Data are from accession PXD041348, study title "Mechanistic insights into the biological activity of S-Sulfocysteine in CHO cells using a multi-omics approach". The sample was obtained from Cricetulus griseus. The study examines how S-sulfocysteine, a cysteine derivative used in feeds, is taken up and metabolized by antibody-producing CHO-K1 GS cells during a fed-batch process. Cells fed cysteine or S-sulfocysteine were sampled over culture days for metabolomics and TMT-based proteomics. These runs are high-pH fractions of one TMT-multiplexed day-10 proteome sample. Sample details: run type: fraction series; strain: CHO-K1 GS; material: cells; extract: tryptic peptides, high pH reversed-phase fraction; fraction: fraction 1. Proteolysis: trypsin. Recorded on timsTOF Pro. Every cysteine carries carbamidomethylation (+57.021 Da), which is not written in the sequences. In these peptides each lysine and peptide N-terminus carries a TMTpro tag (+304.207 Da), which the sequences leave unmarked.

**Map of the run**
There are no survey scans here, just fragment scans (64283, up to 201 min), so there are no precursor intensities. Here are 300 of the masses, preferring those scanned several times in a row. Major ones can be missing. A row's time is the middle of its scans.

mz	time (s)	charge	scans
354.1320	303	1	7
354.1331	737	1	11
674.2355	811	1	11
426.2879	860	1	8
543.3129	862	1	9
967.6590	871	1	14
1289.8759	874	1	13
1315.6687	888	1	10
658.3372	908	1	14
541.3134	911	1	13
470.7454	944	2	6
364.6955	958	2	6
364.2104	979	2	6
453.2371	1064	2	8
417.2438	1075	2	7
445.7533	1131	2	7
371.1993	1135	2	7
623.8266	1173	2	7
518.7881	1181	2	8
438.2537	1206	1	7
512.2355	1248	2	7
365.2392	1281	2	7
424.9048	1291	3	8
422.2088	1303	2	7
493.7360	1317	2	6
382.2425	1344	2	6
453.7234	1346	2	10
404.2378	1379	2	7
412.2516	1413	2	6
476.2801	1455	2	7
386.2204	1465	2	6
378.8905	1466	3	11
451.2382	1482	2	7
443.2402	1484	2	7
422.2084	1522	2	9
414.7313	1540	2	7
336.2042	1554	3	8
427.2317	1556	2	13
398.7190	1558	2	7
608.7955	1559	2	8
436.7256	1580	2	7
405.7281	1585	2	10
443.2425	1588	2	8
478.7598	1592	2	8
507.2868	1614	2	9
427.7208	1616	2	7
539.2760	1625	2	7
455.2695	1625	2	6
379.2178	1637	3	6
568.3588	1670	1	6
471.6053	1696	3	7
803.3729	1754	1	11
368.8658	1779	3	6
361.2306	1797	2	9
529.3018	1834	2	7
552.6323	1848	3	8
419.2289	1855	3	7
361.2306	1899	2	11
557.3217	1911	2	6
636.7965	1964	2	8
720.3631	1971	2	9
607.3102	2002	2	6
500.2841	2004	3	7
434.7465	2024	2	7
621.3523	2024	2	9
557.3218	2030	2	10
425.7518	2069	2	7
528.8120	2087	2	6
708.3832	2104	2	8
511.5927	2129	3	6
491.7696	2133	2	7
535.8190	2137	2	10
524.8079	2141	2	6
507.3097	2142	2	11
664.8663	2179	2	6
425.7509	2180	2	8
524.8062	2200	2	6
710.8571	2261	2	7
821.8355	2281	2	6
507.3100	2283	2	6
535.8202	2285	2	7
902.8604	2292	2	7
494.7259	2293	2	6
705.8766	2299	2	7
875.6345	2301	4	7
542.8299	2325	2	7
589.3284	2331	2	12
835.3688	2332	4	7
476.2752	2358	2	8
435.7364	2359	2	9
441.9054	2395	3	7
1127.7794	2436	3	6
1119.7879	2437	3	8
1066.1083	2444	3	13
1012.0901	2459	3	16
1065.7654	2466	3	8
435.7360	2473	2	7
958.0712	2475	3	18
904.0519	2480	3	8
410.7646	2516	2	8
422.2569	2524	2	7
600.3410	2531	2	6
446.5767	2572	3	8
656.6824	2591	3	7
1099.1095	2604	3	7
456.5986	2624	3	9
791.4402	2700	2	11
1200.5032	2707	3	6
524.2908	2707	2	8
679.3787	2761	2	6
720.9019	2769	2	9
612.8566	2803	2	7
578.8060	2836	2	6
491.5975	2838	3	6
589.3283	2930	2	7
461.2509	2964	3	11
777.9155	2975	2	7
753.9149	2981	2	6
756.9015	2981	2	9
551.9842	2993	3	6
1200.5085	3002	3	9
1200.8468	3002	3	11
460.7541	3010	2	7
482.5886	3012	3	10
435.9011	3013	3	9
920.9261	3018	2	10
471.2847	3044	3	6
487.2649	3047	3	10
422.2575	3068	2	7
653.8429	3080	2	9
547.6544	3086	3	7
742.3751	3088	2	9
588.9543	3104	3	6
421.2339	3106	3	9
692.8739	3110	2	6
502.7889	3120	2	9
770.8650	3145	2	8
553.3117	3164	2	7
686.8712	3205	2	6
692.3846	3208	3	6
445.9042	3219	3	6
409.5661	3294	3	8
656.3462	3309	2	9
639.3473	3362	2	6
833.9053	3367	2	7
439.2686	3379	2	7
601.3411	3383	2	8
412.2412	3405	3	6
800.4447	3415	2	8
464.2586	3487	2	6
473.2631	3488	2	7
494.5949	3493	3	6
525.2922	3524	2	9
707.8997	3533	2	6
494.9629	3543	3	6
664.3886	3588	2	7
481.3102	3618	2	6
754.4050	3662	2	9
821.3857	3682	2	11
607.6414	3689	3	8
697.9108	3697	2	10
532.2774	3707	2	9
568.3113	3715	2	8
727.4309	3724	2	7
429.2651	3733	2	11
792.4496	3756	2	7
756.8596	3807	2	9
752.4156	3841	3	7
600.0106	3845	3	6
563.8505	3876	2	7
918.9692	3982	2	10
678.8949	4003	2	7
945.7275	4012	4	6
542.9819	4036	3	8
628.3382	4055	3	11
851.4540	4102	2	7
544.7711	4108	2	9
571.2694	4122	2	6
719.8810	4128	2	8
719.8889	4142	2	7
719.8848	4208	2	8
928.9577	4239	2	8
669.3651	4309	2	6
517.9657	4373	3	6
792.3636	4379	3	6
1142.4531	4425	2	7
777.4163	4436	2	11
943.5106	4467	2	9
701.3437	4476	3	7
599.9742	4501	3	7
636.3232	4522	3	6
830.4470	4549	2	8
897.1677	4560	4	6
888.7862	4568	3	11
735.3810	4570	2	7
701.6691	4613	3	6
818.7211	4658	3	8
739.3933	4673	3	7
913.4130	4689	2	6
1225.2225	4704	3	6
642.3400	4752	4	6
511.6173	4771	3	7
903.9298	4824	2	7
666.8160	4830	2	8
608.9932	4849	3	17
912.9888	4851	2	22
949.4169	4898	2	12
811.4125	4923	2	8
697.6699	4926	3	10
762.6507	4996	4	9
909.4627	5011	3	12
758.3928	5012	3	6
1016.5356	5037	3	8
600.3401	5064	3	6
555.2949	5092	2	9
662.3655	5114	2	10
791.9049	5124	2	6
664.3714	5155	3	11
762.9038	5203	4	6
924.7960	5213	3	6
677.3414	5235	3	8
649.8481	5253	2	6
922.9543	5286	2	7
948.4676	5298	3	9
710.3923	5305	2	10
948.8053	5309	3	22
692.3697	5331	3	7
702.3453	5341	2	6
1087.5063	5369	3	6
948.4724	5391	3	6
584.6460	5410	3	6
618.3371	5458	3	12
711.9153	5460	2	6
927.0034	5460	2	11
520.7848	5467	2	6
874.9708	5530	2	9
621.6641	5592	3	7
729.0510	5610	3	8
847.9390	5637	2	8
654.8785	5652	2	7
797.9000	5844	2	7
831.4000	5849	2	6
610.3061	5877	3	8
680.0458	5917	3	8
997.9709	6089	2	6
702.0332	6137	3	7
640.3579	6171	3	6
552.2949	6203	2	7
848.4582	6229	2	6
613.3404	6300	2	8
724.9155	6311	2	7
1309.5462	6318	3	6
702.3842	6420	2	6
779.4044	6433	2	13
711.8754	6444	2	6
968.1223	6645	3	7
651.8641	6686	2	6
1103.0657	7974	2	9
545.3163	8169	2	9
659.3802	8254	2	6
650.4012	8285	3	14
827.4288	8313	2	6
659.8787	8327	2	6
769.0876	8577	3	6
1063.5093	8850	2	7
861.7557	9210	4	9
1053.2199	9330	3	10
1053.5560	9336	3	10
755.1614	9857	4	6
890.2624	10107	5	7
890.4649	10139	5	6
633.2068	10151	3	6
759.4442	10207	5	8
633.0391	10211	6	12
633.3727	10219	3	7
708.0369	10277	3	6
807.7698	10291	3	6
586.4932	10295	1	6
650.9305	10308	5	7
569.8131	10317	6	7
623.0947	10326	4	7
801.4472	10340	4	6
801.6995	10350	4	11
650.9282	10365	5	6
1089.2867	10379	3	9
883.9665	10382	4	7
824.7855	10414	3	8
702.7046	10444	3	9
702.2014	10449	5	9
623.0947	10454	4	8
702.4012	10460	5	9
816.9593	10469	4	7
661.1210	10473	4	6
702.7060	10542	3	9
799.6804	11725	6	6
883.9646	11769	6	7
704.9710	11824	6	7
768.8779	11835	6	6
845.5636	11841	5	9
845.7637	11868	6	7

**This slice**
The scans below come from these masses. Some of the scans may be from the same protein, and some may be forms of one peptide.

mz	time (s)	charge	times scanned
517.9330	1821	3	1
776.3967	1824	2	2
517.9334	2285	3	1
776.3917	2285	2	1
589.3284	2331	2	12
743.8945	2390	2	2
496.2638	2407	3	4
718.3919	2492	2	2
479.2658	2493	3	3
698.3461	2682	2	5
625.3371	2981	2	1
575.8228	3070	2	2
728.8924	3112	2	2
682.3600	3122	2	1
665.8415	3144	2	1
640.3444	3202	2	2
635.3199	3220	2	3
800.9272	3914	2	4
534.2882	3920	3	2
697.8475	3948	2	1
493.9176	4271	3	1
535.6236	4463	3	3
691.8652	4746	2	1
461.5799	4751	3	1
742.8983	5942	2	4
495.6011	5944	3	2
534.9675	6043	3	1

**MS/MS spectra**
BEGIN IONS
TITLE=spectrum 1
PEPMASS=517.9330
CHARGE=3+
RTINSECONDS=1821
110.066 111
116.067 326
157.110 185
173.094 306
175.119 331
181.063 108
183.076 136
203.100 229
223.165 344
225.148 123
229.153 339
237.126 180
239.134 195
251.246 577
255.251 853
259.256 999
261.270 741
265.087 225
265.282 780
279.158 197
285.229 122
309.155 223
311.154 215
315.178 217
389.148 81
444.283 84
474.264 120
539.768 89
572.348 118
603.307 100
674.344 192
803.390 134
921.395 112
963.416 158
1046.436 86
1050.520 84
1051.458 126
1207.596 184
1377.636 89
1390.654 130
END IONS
Annotation: y1 at 175.119; y4 at 474.264; b6(2+) at 539.768; b2-NH3 at 572.348; y5 at 603.307; y6 at 674.344; y7 at 803.390; y8 at 963.416
Likeliest peptide: RQCEAEEAVR (confidence 90%)

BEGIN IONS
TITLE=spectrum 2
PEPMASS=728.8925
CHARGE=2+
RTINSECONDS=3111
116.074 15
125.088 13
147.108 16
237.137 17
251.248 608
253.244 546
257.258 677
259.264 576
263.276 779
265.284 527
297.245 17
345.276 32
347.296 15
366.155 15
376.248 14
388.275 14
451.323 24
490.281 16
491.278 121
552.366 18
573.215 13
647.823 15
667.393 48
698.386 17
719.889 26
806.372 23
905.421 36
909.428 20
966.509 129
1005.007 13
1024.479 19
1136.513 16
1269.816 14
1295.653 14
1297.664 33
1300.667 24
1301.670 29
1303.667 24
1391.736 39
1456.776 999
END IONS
Annotation: b1 at 376.248; y1 at 451.323; b2 at 491.278; y2 at 552.366; y3 at 667.393; precursor-H2O(2+) at 719.889; b6 at 905.421; y6 at 966.509; precursor at 1456.776
Likeliest peptide: ADPSDDTK (confidence 70%); or none of these (confidence 30%)

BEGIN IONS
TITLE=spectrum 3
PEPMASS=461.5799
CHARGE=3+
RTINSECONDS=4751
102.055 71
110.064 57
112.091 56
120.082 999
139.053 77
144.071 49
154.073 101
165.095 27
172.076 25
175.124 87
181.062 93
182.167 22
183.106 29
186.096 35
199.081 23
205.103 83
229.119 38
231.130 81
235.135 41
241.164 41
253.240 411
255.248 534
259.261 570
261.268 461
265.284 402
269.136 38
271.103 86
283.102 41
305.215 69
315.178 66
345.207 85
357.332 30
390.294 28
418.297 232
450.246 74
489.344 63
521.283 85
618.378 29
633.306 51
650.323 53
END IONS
Annotation: Imm-E at 102.055; Imm-F at 120.082; cleaved tag at 305.215; b1 at 418.297; y3 at 450.246; y4 at 521.283; b3 at 618.378; y5-NH3 at 633.306; y5 at 650.323
Likeliest peptide: LAEDEAFQR (confidence 99%)

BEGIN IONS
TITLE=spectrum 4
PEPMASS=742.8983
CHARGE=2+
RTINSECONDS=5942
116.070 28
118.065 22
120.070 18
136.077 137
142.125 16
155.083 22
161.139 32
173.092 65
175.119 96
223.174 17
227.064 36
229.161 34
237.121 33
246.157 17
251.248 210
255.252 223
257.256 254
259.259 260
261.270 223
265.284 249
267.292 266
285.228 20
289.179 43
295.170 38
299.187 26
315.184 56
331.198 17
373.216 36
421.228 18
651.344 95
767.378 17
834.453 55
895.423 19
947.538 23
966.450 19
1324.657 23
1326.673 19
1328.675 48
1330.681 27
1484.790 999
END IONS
Annotation: Imm-Y at 136.077; y1 at 175.119; y2 at 246.157; y5 at 651.344; b5 at 834.453; y7 at 895.423; b6 at 947.538; y8 at 966.450; precursor at 1484.790
Likeliest peptide: LTAEDLYEAR (confidence 90%)

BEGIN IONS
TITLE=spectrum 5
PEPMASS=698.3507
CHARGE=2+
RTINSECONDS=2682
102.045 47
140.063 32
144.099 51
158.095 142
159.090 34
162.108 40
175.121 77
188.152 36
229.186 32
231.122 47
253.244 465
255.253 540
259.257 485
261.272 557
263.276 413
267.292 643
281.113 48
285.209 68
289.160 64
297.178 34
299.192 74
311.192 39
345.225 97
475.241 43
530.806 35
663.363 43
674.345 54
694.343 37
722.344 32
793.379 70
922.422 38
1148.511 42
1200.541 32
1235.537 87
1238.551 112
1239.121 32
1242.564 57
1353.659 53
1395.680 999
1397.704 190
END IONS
Annotation: y1-NH3 at 158.095; y1 at 175.121; y3 at 345.225; y6 at 674.345; a3 at 694.343; b3 at 722.344; b4 at 793.379; b5 at 922.422; precursor at 1395.680
Likeliest peptide: QCEAEEAVR (confidence 90%)

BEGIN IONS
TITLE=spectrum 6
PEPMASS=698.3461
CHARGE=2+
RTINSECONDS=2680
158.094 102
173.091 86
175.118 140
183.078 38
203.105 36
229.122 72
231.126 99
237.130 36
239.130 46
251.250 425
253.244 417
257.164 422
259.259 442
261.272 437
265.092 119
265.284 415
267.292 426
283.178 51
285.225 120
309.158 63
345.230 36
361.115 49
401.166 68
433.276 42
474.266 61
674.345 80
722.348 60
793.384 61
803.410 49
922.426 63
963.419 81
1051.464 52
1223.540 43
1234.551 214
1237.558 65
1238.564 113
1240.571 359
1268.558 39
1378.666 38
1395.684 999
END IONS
Same precursor as scan 5 and at about the same time. Shared peaks include scan 5's b3, b4, b5, y1, y3 and y6.
Annotation: y1-NH3 at 158.094; y1 at 175.118; y4-NH3(2+) at 229.122; y2-NH3 at 257.164; y3 at 345.230; b1 at 433.276; y4 at 474.266; y6 at 674.345; b3 at 722.348; b4 at 793.384; b5 at 922.426; y8 at 963.419; b6 at 1051.464; precursor at 1395.684
Likeliest peptide: QCEAEEAVR (confidence 99%)

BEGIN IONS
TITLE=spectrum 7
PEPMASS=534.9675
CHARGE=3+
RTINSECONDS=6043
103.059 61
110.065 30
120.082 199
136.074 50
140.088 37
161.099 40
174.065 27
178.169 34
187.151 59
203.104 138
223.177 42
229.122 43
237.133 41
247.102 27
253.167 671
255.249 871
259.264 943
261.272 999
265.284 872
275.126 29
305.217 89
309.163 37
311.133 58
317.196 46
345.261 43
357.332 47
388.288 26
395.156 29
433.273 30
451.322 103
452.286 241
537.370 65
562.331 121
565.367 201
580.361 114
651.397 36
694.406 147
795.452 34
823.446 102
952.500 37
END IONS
Annotation: Imm-F at 120.082; y3-H2O(2+) at 317.196; y1 at 451.322; b1 at 452.286; a2 at 537.370; b2 at 565.367; y2 at 580.361; y3 at 651.397; b3 at 694.406; a4 at 795.452; b4 at 823.446; b5 at 952.500
Likeliest peptide: FLEEEAEK (confidence 99%)

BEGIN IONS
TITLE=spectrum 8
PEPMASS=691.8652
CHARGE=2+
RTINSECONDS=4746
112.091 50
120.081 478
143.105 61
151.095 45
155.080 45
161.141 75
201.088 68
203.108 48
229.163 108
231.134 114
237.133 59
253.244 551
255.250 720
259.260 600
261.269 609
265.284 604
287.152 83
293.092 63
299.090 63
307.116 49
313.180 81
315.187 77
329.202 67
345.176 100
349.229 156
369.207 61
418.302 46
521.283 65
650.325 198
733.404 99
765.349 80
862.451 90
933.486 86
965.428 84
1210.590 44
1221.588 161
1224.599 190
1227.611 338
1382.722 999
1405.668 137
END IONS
Same neutral mass as scan 3, in a different charge state and at about the same time. Recurring here: that scan's b1, y4 and y5.
Annotation: Imm-F at 120.081; b1 at 418.302; y4 at 521.283; y5 at 650.325; b4 at 733.404; y6 at 765.349; b5 at 862.451; b6 at 933.486; y8 at 965.428; precursor at 1382.722
Likeliest peptide: LAEDEAFQR (confidence 99%)

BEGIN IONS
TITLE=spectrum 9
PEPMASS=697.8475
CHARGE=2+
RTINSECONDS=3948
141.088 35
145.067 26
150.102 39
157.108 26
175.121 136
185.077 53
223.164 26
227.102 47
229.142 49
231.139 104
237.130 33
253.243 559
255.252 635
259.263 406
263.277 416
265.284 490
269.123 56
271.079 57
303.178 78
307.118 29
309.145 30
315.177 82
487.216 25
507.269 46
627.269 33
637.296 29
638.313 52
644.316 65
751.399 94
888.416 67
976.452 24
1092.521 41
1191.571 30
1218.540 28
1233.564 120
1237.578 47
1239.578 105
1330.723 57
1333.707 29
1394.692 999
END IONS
Annotation: y1-H2O at 157.108; y1 at 175.121; y2 at 303.178; b2 at 507.269; y5-NH3 at 627.269; b3 at 638.313; b4 at 751.399; y7 at 888.416; b7 at 1092.521; precursor at 1394.692
Likeliest peptide: SDMIPEDQR (confidence 70%); or none of these (confidence 30%)

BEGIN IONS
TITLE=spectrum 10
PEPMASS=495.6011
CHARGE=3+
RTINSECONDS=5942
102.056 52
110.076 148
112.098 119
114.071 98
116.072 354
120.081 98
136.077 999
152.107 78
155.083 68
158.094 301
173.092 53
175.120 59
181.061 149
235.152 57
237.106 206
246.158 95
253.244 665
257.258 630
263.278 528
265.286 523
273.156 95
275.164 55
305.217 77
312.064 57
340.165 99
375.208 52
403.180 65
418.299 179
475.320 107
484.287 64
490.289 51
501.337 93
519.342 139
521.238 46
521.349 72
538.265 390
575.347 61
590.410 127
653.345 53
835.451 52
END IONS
Annotation: Imm-E at 102.056; Imm-Y at 136.077; y1-NH3 at 158.094; y1 at 175.120; y2 at 246.158; cleaved tag at 305.217; b1 at 418.299; b2-H2O at 501.337; b2 at 519.342; y4-NH3 at 521.238; y4 at 538.265
Likeliest peptide: LTAEDLYEAR (confidence 99%)

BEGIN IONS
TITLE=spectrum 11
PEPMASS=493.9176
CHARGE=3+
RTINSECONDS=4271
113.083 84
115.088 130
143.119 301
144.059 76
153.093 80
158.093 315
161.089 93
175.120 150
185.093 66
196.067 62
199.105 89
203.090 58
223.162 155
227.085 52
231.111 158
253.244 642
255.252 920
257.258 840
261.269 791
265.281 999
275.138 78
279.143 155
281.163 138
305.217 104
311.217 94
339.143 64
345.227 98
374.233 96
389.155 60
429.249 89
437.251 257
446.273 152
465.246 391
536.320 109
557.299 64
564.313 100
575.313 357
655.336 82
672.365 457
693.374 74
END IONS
Annotation: y1-NH3 at 158.093; y1 at 175.120; cleaved tag at 305.217; y3 at 345.227; y4-NH3 at 429.249; a1 at 437.251; y4 at 446.273; b1 at 465.246; a2 at 536.320; y5-H2O at 557.299; b2 at 564.313; y5 at 575.313; y6-NH3 at 655.336; y6 at 672.365
Likeliest peptide: CVEDPETGLR (confidence 99%)

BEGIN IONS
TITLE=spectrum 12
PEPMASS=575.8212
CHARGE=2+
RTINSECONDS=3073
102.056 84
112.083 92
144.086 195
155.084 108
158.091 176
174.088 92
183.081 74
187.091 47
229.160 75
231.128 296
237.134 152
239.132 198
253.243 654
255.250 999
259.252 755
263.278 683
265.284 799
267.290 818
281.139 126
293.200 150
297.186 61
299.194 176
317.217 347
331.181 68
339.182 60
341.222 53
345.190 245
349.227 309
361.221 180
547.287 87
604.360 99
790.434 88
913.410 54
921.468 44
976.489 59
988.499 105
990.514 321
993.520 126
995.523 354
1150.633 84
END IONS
Annotation: nothing assigned
Likeliest peptide: unknown

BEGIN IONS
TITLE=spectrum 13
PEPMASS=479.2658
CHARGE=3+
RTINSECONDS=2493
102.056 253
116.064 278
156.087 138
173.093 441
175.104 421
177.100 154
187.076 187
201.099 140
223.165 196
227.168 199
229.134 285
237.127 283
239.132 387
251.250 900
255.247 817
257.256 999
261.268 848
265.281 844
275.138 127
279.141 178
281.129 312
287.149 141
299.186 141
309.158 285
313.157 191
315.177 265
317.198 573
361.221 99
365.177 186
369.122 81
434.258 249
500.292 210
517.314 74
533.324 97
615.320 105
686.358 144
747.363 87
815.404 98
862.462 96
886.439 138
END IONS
Annotation: Imm-E at 102.056; b1 at 434.258; y4-NH3 at 500.292; y4 at 517.314; b2 at 533.324; y5-NH3 at 615.320; y6-NH3 at 686.358; y7-NH3 at 815.404; y8-NH3 at 886.439
Likeliest peptide: EVAEADSVRR (confidence 90%)

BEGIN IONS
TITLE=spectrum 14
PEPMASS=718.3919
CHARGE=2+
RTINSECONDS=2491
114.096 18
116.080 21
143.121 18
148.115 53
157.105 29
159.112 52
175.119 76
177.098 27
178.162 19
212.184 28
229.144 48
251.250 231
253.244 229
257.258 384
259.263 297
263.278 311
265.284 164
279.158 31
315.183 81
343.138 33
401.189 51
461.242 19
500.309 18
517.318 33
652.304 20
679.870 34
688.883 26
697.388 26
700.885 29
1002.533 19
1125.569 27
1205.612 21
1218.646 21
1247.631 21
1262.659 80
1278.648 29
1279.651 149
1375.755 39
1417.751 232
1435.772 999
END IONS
Annotation: y1 at 175.119; y4 at 517.318; y9 at 1002.533
Likeliest peptide: EVAEADSVRR (confidence 90%)

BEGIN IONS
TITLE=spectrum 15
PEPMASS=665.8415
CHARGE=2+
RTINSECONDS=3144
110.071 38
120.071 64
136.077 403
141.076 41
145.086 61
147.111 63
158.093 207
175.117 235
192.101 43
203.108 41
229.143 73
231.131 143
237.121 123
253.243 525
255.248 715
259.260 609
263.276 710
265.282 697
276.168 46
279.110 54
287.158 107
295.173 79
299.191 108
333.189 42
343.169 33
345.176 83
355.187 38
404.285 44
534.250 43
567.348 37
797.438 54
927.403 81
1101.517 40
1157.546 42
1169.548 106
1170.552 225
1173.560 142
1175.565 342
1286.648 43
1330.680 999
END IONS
Annotation: Imm-Y at 136.077; y1-NH3 at 158.093; y1 at 175.117; y2 at 276.168; b1 at 404.285; y4 at 534.250; b2 at 567.348; b4 at 797.438; y7 at 927.403; precursor at 1330.680
Likeliest peptide: VYTEEETR (confidence 99%)

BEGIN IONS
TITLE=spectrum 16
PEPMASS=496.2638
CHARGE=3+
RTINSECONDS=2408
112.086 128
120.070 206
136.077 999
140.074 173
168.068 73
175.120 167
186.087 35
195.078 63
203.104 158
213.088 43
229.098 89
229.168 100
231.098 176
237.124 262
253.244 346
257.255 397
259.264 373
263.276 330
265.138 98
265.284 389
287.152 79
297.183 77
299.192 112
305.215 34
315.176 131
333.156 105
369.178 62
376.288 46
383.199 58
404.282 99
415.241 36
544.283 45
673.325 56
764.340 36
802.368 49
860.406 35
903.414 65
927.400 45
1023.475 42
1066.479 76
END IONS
Annotation: Imm-R-NH3 at 112.086; Imm-Y at 136.077; y1 at 175.120; cleaved tag at 305.215; a1 at 376.288; b1 at 404.282; y3-NH3 at 415.241; y4-NH3 at 544.283; y5-NH3 at 673.325; y6-NH3 at 802.368; y7-NH3 at 903.414; y8-NH3 at 1066.479
Likeliest peptide: VYTEEETRR (confidence 90%)

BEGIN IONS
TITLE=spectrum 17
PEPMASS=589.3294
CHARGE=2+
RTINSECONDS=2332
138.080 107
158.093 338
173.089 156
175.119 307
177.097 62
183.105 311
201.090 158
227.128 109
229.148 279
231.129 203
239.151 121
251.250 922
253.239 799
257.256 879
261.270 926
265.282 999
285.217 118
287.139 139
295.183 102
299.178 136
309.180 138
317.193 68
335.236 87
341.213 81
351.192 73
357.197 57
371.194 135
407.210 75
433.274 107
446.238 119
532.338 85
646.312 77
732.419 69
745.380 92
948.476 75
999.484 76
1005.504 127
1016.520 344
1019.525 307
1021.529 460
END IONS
Annotation: y1-NH3 at 158.093; y1 at 175.119; y3 at 317.193; b1 at 433.274; y4 at 446.238; b2 at 532.338; y6 at 646.312; b4 at 732.419; y7 at 745.380
Likeliest peptide: QVAEEAAR (confidence 90%)

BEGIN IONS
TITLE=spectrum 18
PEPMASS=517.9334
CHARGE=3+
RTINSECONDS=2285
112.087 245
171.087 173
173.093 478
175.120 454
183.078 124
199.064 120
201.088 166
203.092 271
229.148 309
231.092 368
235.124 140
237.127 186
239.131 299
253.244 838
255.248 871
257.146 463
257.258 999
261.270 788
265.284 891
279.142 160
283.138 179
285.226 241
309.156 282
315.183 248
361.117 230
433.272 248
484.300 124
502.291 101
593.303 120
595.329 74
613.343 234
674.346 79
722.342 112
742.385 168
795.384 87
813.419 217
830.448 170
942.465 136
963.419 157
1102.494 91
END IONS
Against scan 5, this peptide measures about 156.09 Da heavier. The peaks in common include that scan's b3 and y1. Moved by the same mass: that scan's y6 to 830.448 (y7 here).
Annotation: Imm-R-NH3 at 112.087; y1 at 175.120; b1 at 433.272; y4-NH3 at 484.300; b2 at 593.303; y5-NH3 at 613.343; b3 at 722.342; y6-NH3 at 742.385; y7-NH3 at 813.419; y7 at 830.448; y8-NH3 at 942.465; y9-NH3 at 1102.494
Likeliest peptide: QCEAEEAVRR (confidence 90%)

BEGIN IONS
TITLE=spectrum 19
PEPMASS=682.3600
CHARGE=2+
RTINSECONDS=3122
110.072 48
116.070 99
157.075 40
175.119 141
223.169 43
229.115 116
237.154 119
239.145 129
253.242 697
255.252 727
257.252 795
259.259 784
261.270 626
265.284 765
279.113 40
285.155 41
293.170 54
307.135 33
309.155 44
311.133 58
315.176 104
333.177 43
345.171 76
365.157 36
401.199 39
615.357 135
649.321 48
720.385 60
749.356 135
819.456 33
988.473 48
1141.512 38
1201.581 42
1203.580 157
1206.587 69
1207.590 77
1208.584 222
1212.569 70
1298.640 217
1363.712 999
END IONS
Annotation: y1 at 175.119; y5 at 615.357; b4 at 749.356; y8 at 988.473; precursor at 1363.712
Likeliest peptide: AEEDLAQQR (confidence 40%); or none of these (confidence 60%)

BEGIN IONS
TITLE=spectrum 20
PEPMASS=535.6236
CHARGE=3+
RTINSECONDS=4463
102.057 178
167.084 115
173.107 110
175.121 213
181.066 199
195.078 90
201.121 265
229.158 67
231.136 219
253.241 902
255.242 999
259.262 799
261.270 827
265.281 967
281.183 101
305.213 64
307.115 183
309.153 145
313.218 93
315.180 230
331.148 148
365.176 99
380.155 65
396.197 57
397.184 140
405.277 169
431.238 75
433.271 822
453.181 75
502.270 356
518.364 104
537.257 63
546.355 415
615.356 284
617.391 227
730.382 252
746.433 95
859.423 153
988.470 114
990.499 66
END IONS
Annotation: y1 at 175.121; cleaved tag at 305.213; a1 at 405.277; y3 at 431.238; b1 at 433.271; y4 at 502.270; a2 at 518.364; b2 at 546.355; y5 at 615.356; b3 at 617.391; y6 at 730.382; b4 at 746.433; y7 at 859.423; y8 at 988.470; b6 at 990.499
Likeliest peptide: QLAEEDLAQQR (confidence 99%)

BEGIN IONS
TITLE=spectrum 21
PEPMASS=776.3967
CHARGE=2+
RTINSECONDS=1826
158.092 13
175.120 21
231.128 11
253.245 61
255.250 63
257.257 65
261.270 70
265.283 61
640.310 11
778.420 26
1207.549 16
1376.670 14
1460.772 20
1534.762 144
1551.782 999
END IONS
Annotation: y1-NH3 at 158.092; y1 at 175.120; b7 at 1207.549; precursor at 1551.782
Likeliest peptide: RQCEAEEAVR (confidence 60%); or none of these (confidence 40%)

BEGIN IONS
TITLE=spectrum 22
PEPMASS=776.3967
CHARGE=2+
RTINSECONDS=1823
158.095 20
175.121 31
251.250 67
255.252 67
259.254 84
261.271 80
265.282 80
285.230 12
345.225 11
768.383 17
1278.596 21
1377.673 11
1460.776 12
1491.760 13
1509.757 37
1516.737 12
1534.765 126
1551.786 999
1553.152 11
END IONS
Annotation: y1-NH3 at 158.095; y1 at 175.121; y3 at 345.225; b8 at 1278.596; b9 at 1377.673; precursor at 1551.786
Likeliest peptide: RQCEAEEAVR (confidence 90%)

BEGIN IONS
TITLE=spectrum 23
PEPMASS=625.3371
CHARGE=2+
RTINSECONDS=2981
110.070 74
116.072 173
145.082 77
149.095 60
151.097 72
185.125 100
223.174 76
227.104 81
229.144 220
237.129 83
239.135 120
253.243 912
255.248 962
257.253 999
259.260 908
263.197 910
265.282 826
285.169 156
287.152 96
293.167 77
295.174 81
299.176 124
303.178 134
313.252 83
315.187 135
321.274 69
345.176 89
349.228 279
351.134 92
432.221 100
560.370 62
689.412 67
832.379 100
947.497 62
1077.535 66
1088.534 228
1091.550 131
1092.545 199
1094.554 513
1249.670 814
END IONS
Annotation: y2-H2O at 285.169; y2 at 303.178; y3 at 432.221; b3 at 560.370; b4 at 689.412; y7 at 832.379; b6 at 947.497; precursor at 1249.670
Likeliest peptide: LAAEEEQR (confidence 80%); or none of these (confidence 20%)

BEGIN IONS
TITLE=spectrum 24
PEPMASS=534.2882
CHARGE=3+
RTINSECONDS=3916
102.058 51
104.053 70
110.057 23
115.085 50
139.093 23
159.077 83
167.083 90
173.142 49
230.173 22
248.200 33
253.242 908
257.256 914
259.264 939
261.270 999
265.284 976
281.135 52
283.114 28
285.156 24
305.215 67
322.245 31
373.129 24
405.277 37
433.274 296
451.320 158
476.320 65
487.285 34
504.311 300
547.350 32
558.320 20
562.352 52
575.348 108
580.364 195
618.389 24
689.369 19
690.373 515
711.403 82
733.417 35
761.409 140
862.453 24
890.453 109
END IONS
Annotation: Imm-M at 104.053; cleaved tag at 305.215; a1 at 405.277; b1 at 433.274; y1 at 451.320; a2 at 476.320; b2-NH3 at 487.285; b2 at 504.311; a3 at 547.350; b3-NH3 at 558.320; y2-H2O at 562.352; b3 at 575.348; y2 at 580.364; b4 at 690.373; y3 at 711.403; a5 at 733.417; b5 at 761.409; a6 at 862.453; b6 at 890.453
Likeliest peptide: QAADAEMEK (confidence 99%)

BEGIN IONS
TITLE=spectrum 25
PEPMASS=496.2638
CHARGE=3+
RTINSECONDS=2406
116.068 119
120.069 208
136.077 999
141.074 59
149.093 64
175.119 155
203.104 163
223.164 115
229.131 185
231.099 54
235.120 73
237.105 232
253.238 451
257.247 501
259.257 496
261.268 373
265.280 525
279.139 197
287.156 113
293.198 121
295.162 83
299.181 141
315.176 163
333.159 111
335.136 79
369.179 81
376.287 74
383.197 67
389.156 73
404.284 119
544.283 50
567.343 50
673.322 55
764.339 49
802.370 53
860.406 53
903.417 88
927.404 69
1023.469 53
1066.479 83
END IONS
Relative to scan 15, the neutral mass is about 156.10 Da heavier. Shared peaks include that scan's b1, b2 and y1.
Annotation: Imm-Y at 136.077; y1 at 175.119; a1 at 376.287; b1 at 404.284; y4-NH3 at 544.283; b2 at 567.343; y5-NH3 at 673.322; y6-NH3 at 802.370; y7-NH3 at 903.417; y8-NH3 at 1066.479
Likeliest peptide: VYTEEETRR (confidence 90%)

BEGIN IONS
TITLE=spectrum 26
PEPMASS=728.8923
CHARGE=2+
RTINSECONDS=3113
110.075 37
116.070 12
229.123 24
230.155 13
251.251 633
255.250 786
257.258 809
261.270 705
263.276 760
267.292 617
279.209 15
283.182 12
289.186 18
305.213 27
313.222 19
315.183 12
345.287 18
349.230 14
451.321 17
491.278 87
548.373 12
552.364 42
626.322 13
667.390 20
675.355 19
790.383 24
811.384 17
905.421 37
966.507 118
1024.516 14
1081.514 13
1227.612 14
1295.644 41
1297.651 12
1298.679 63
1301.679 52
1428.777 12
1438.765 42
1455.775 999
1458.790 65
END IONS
Annotation: cleaved tag at 305.213; y1 at 451.321; b2 at 491.278; y2 at 552.364; y3 at 667.390; b4 at 675.355; b5 at 790.383; b6 at 905.421; y6 at 966.507; y7 at 1081.514
Likeliest peptide: ADPSDDTK (confidence 85%); or none of these (confidence 15%)

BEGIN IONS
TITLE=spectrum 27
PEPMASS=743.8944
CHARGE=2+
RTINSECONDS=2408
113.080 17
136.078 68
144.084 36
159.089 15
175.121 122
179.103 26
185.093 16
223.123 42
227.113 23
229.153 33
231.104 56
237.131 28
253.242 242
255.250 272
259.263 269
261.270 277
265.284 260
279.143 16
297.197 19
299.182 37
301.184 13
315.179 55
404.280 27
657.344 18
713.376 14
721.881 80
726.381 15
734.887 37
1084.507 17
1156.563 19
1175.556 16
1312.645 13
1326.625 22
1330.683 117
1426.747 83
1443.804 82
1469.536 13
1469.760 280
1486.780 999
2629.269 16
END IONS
Annotation: Imm-Y at 136.078; y1 at 175.121; b1 at 404.280; precursor-H2O(2+) at 734.887; b7 at 1156.563; b8 at 1312.645; precursor at 1486.780
Likeliest peptide: VYTEEETRR (confidence 90%)

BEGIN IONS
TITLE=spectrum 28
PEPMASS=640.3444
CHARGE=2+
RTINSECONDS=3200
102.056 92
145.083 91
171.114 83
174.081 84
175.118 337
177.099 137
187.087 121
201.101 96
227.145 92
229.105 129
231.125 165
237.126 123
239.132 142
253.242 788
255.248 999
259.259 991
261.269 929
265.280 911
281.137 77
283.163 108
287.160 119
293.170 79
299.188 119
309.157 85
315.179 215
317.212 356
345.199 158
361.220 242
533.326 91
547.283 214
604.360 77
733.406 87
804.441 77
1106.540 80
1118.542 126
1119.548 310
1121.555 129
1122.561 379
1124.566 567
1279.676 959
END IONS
Annotation: Imm-E at 102.056; y1 at 175.118; y3 at 361.220; b2 at 533.326; y5 at 547.283; b3 at 604.360; b4 at 733.406; b5 at 804.441; precursor at 1279.676
Likeliest peptide: EVAEADSVR (confidence 90%)

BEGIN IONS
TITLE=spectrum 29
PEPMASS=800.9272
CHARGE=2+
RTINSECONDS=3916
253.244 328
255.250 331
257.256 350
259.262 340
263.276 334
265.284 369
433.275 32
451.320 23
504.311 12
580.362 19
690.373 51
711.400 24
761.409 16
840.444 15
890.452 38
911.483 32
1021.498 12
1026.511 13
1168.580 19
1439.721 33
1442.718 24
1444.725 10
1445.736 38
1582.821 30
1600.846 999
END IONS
The same neutral mass as scan 24, in a different charge state and at about the same time. Recurring here: that scan's b1, b2, b4, b5, b6, y1, y2 and y3.
Annotation: b1 at 433.275; y1 at 451.320; b2 at 504.311; y2 at 580.362; b4 at 690.373; y3 at 711.400; b5 at 761.409; y4 at 840.444; b6 at 890.452; y5 at 911.483; b7 at 1021.498; y6 at 1026.511; y8 at 1168.580; precursor at 1600.846
Likeliest peptide: QAADAEMEK (confidence 90%)

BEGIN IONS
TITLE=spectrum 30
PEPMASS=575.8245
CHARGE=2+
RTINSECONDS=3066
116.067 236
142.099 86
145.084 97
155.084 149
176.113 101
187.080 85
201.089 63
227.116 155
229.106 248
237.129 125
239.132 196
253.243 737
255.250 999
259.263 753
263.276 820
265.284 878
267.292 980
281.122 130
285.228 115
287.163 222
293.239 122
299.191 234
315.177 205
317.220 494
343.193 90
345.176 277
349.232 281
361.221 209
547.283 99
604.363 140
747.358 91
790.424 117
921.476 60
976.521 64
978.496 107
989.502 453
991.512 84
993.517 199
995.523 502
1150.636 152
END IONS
Relative to scan 28, the neutral mass is about 129.04 Da lighter. Recurring here: scan 28's y3 and y5. Shifted by that mass: that scan's b4 to 604.363 (b3 here).
Annotation: y3 at 361.221; y5 at 547.283; b3 at 604.363; y7 at 747.358; b5 at 790.424; b7 at 976.521; precursor at 1150.636
Likeliest peptide: VAEADSVR (confidence 60%); or none of these (confidence 40%)

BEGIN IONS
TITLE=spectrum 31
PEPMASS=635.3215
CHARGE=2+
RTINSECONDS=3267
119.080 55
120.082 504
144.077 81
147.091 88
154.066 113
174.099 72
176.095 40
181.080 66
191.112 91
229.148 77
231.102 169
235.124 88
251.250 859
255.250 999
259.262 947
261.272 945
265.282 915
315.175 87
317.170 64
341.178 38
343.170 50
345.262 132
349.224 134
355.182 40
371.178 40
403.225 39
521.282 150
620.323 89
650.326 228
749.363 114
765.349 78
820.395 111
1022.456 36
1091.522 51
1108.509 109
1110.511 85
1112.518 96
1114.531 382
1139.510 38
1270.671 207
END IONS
Relative to scan 8, this peptide measures about 113.09 Da lighter. Shared peaks include that scan's y4, y5 and y6. Moved by the same mass: that scan's b4 to 620.323 (b3 here), b5 to 749.363 (b4 here), b6 to 820.395 (b5 here).
Annotation: Imm-F at 120.082; y4 at 521.282; b3 at 620.323; y5 at 650.326; b4 at 749.363; y6 at 765.349; b5 at 820.395
Likeliest peptide: AEDEAFQR (confidence 70%); or none of these (confidence 30%)

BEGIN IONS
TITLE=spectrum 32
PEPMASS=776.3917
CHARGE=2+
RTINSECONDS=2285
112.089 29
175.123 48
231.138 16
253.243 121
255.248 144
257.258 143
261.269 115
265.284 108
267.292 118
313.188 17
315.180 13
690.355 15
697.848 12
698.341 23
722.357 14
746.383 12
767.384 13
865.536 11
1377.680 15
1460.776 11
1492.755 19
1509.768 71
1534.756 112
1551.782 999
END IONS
Annotation: b3 at 722.357; precursor-H2O(2+) at 767.384; b9 at 1377.680; precursor at 1551.782
Likeliest peptide: QCEAEEAVRR (confidence 60%); or none of these (confidence 40%)

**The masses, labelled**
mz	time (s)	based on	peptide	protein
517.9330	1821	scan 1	RQCEAEEAVR	PLEC
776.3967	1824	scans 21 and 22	RQCEAEEAVR	PLEC
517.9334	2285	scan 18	QCEAEEAVRR	PLEC
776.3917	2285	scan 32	QCEAEEAVRR (uncertain)	PLEC, if the peptide is right
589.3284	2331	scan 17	QVAEEAAR	PLEC
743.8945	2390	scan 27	VYTEEETRR	PLEC
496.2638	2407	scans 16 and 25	VYTEEETRR	PLEC
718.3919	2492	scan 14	EVAEADSVRR	PLEC
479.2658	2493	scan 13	EVAEADSVRR	PLEC
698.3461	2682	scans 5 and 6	QCEAEEAVR	PLEC
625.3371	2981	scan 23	LAAEEEQR (uncertain)	PLEC, if the peptide is right
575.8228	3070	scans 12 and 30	VAEADSVR (uncertain)	PLEC, if the peptide is right
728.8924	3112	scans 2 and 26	ADPSDDTK	PLEC
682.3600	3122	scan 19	AEEDLAQQR (only a guess)	PLEC, if the peptide is right
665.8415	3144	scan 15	VYTEEETR	PLEC
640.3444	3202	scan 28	EVAEADSVR	PLEC
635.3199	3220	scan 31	AEDEAFQR (uncertain)	PLEC, if the peptide is right
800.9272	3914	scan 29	QAADAEMEK	PLEC
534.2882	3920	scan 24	QAADAEMEK	PLEC
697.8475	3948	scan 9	SDMIPEDQR (uncertain)	PLEC, if the peptide is right
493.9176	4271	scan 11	CVEDPETGLR	PLEC
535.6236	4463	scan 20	QLAEEDLAQQR	PLEC
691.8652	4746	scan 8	LAEDEAFQR	PLEC
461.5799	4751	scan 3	LAEDEAFQR	PLEC
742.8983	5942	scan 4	LTAEDLYEAR	PLEC
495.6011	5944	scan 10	LTAEDLYEAR	PLEC
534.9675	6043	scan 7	FLEEEAEK	PLEC

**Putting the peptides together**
- Scans 1, 3, 4, 5, 6, 7, 8, 10, 11, 13, 14, 15, 16, 17, 18, 20, 22, 24, 25, 26, 27, 28 and 29: 15 peptides of Plectin (PLEC, Q9JI55). These scans cover residues 1795-1803, 2087-2095, 2191-2198, 2201-2208, 2221-2231, 2484-2494, 2935-2944, 3429-3436, 3456-3465, 3483-3491 and 3573-3582 of its 4473 residues. Scans 2, 9, 19, 21, 23, 30, 31 and 32 may belong here too.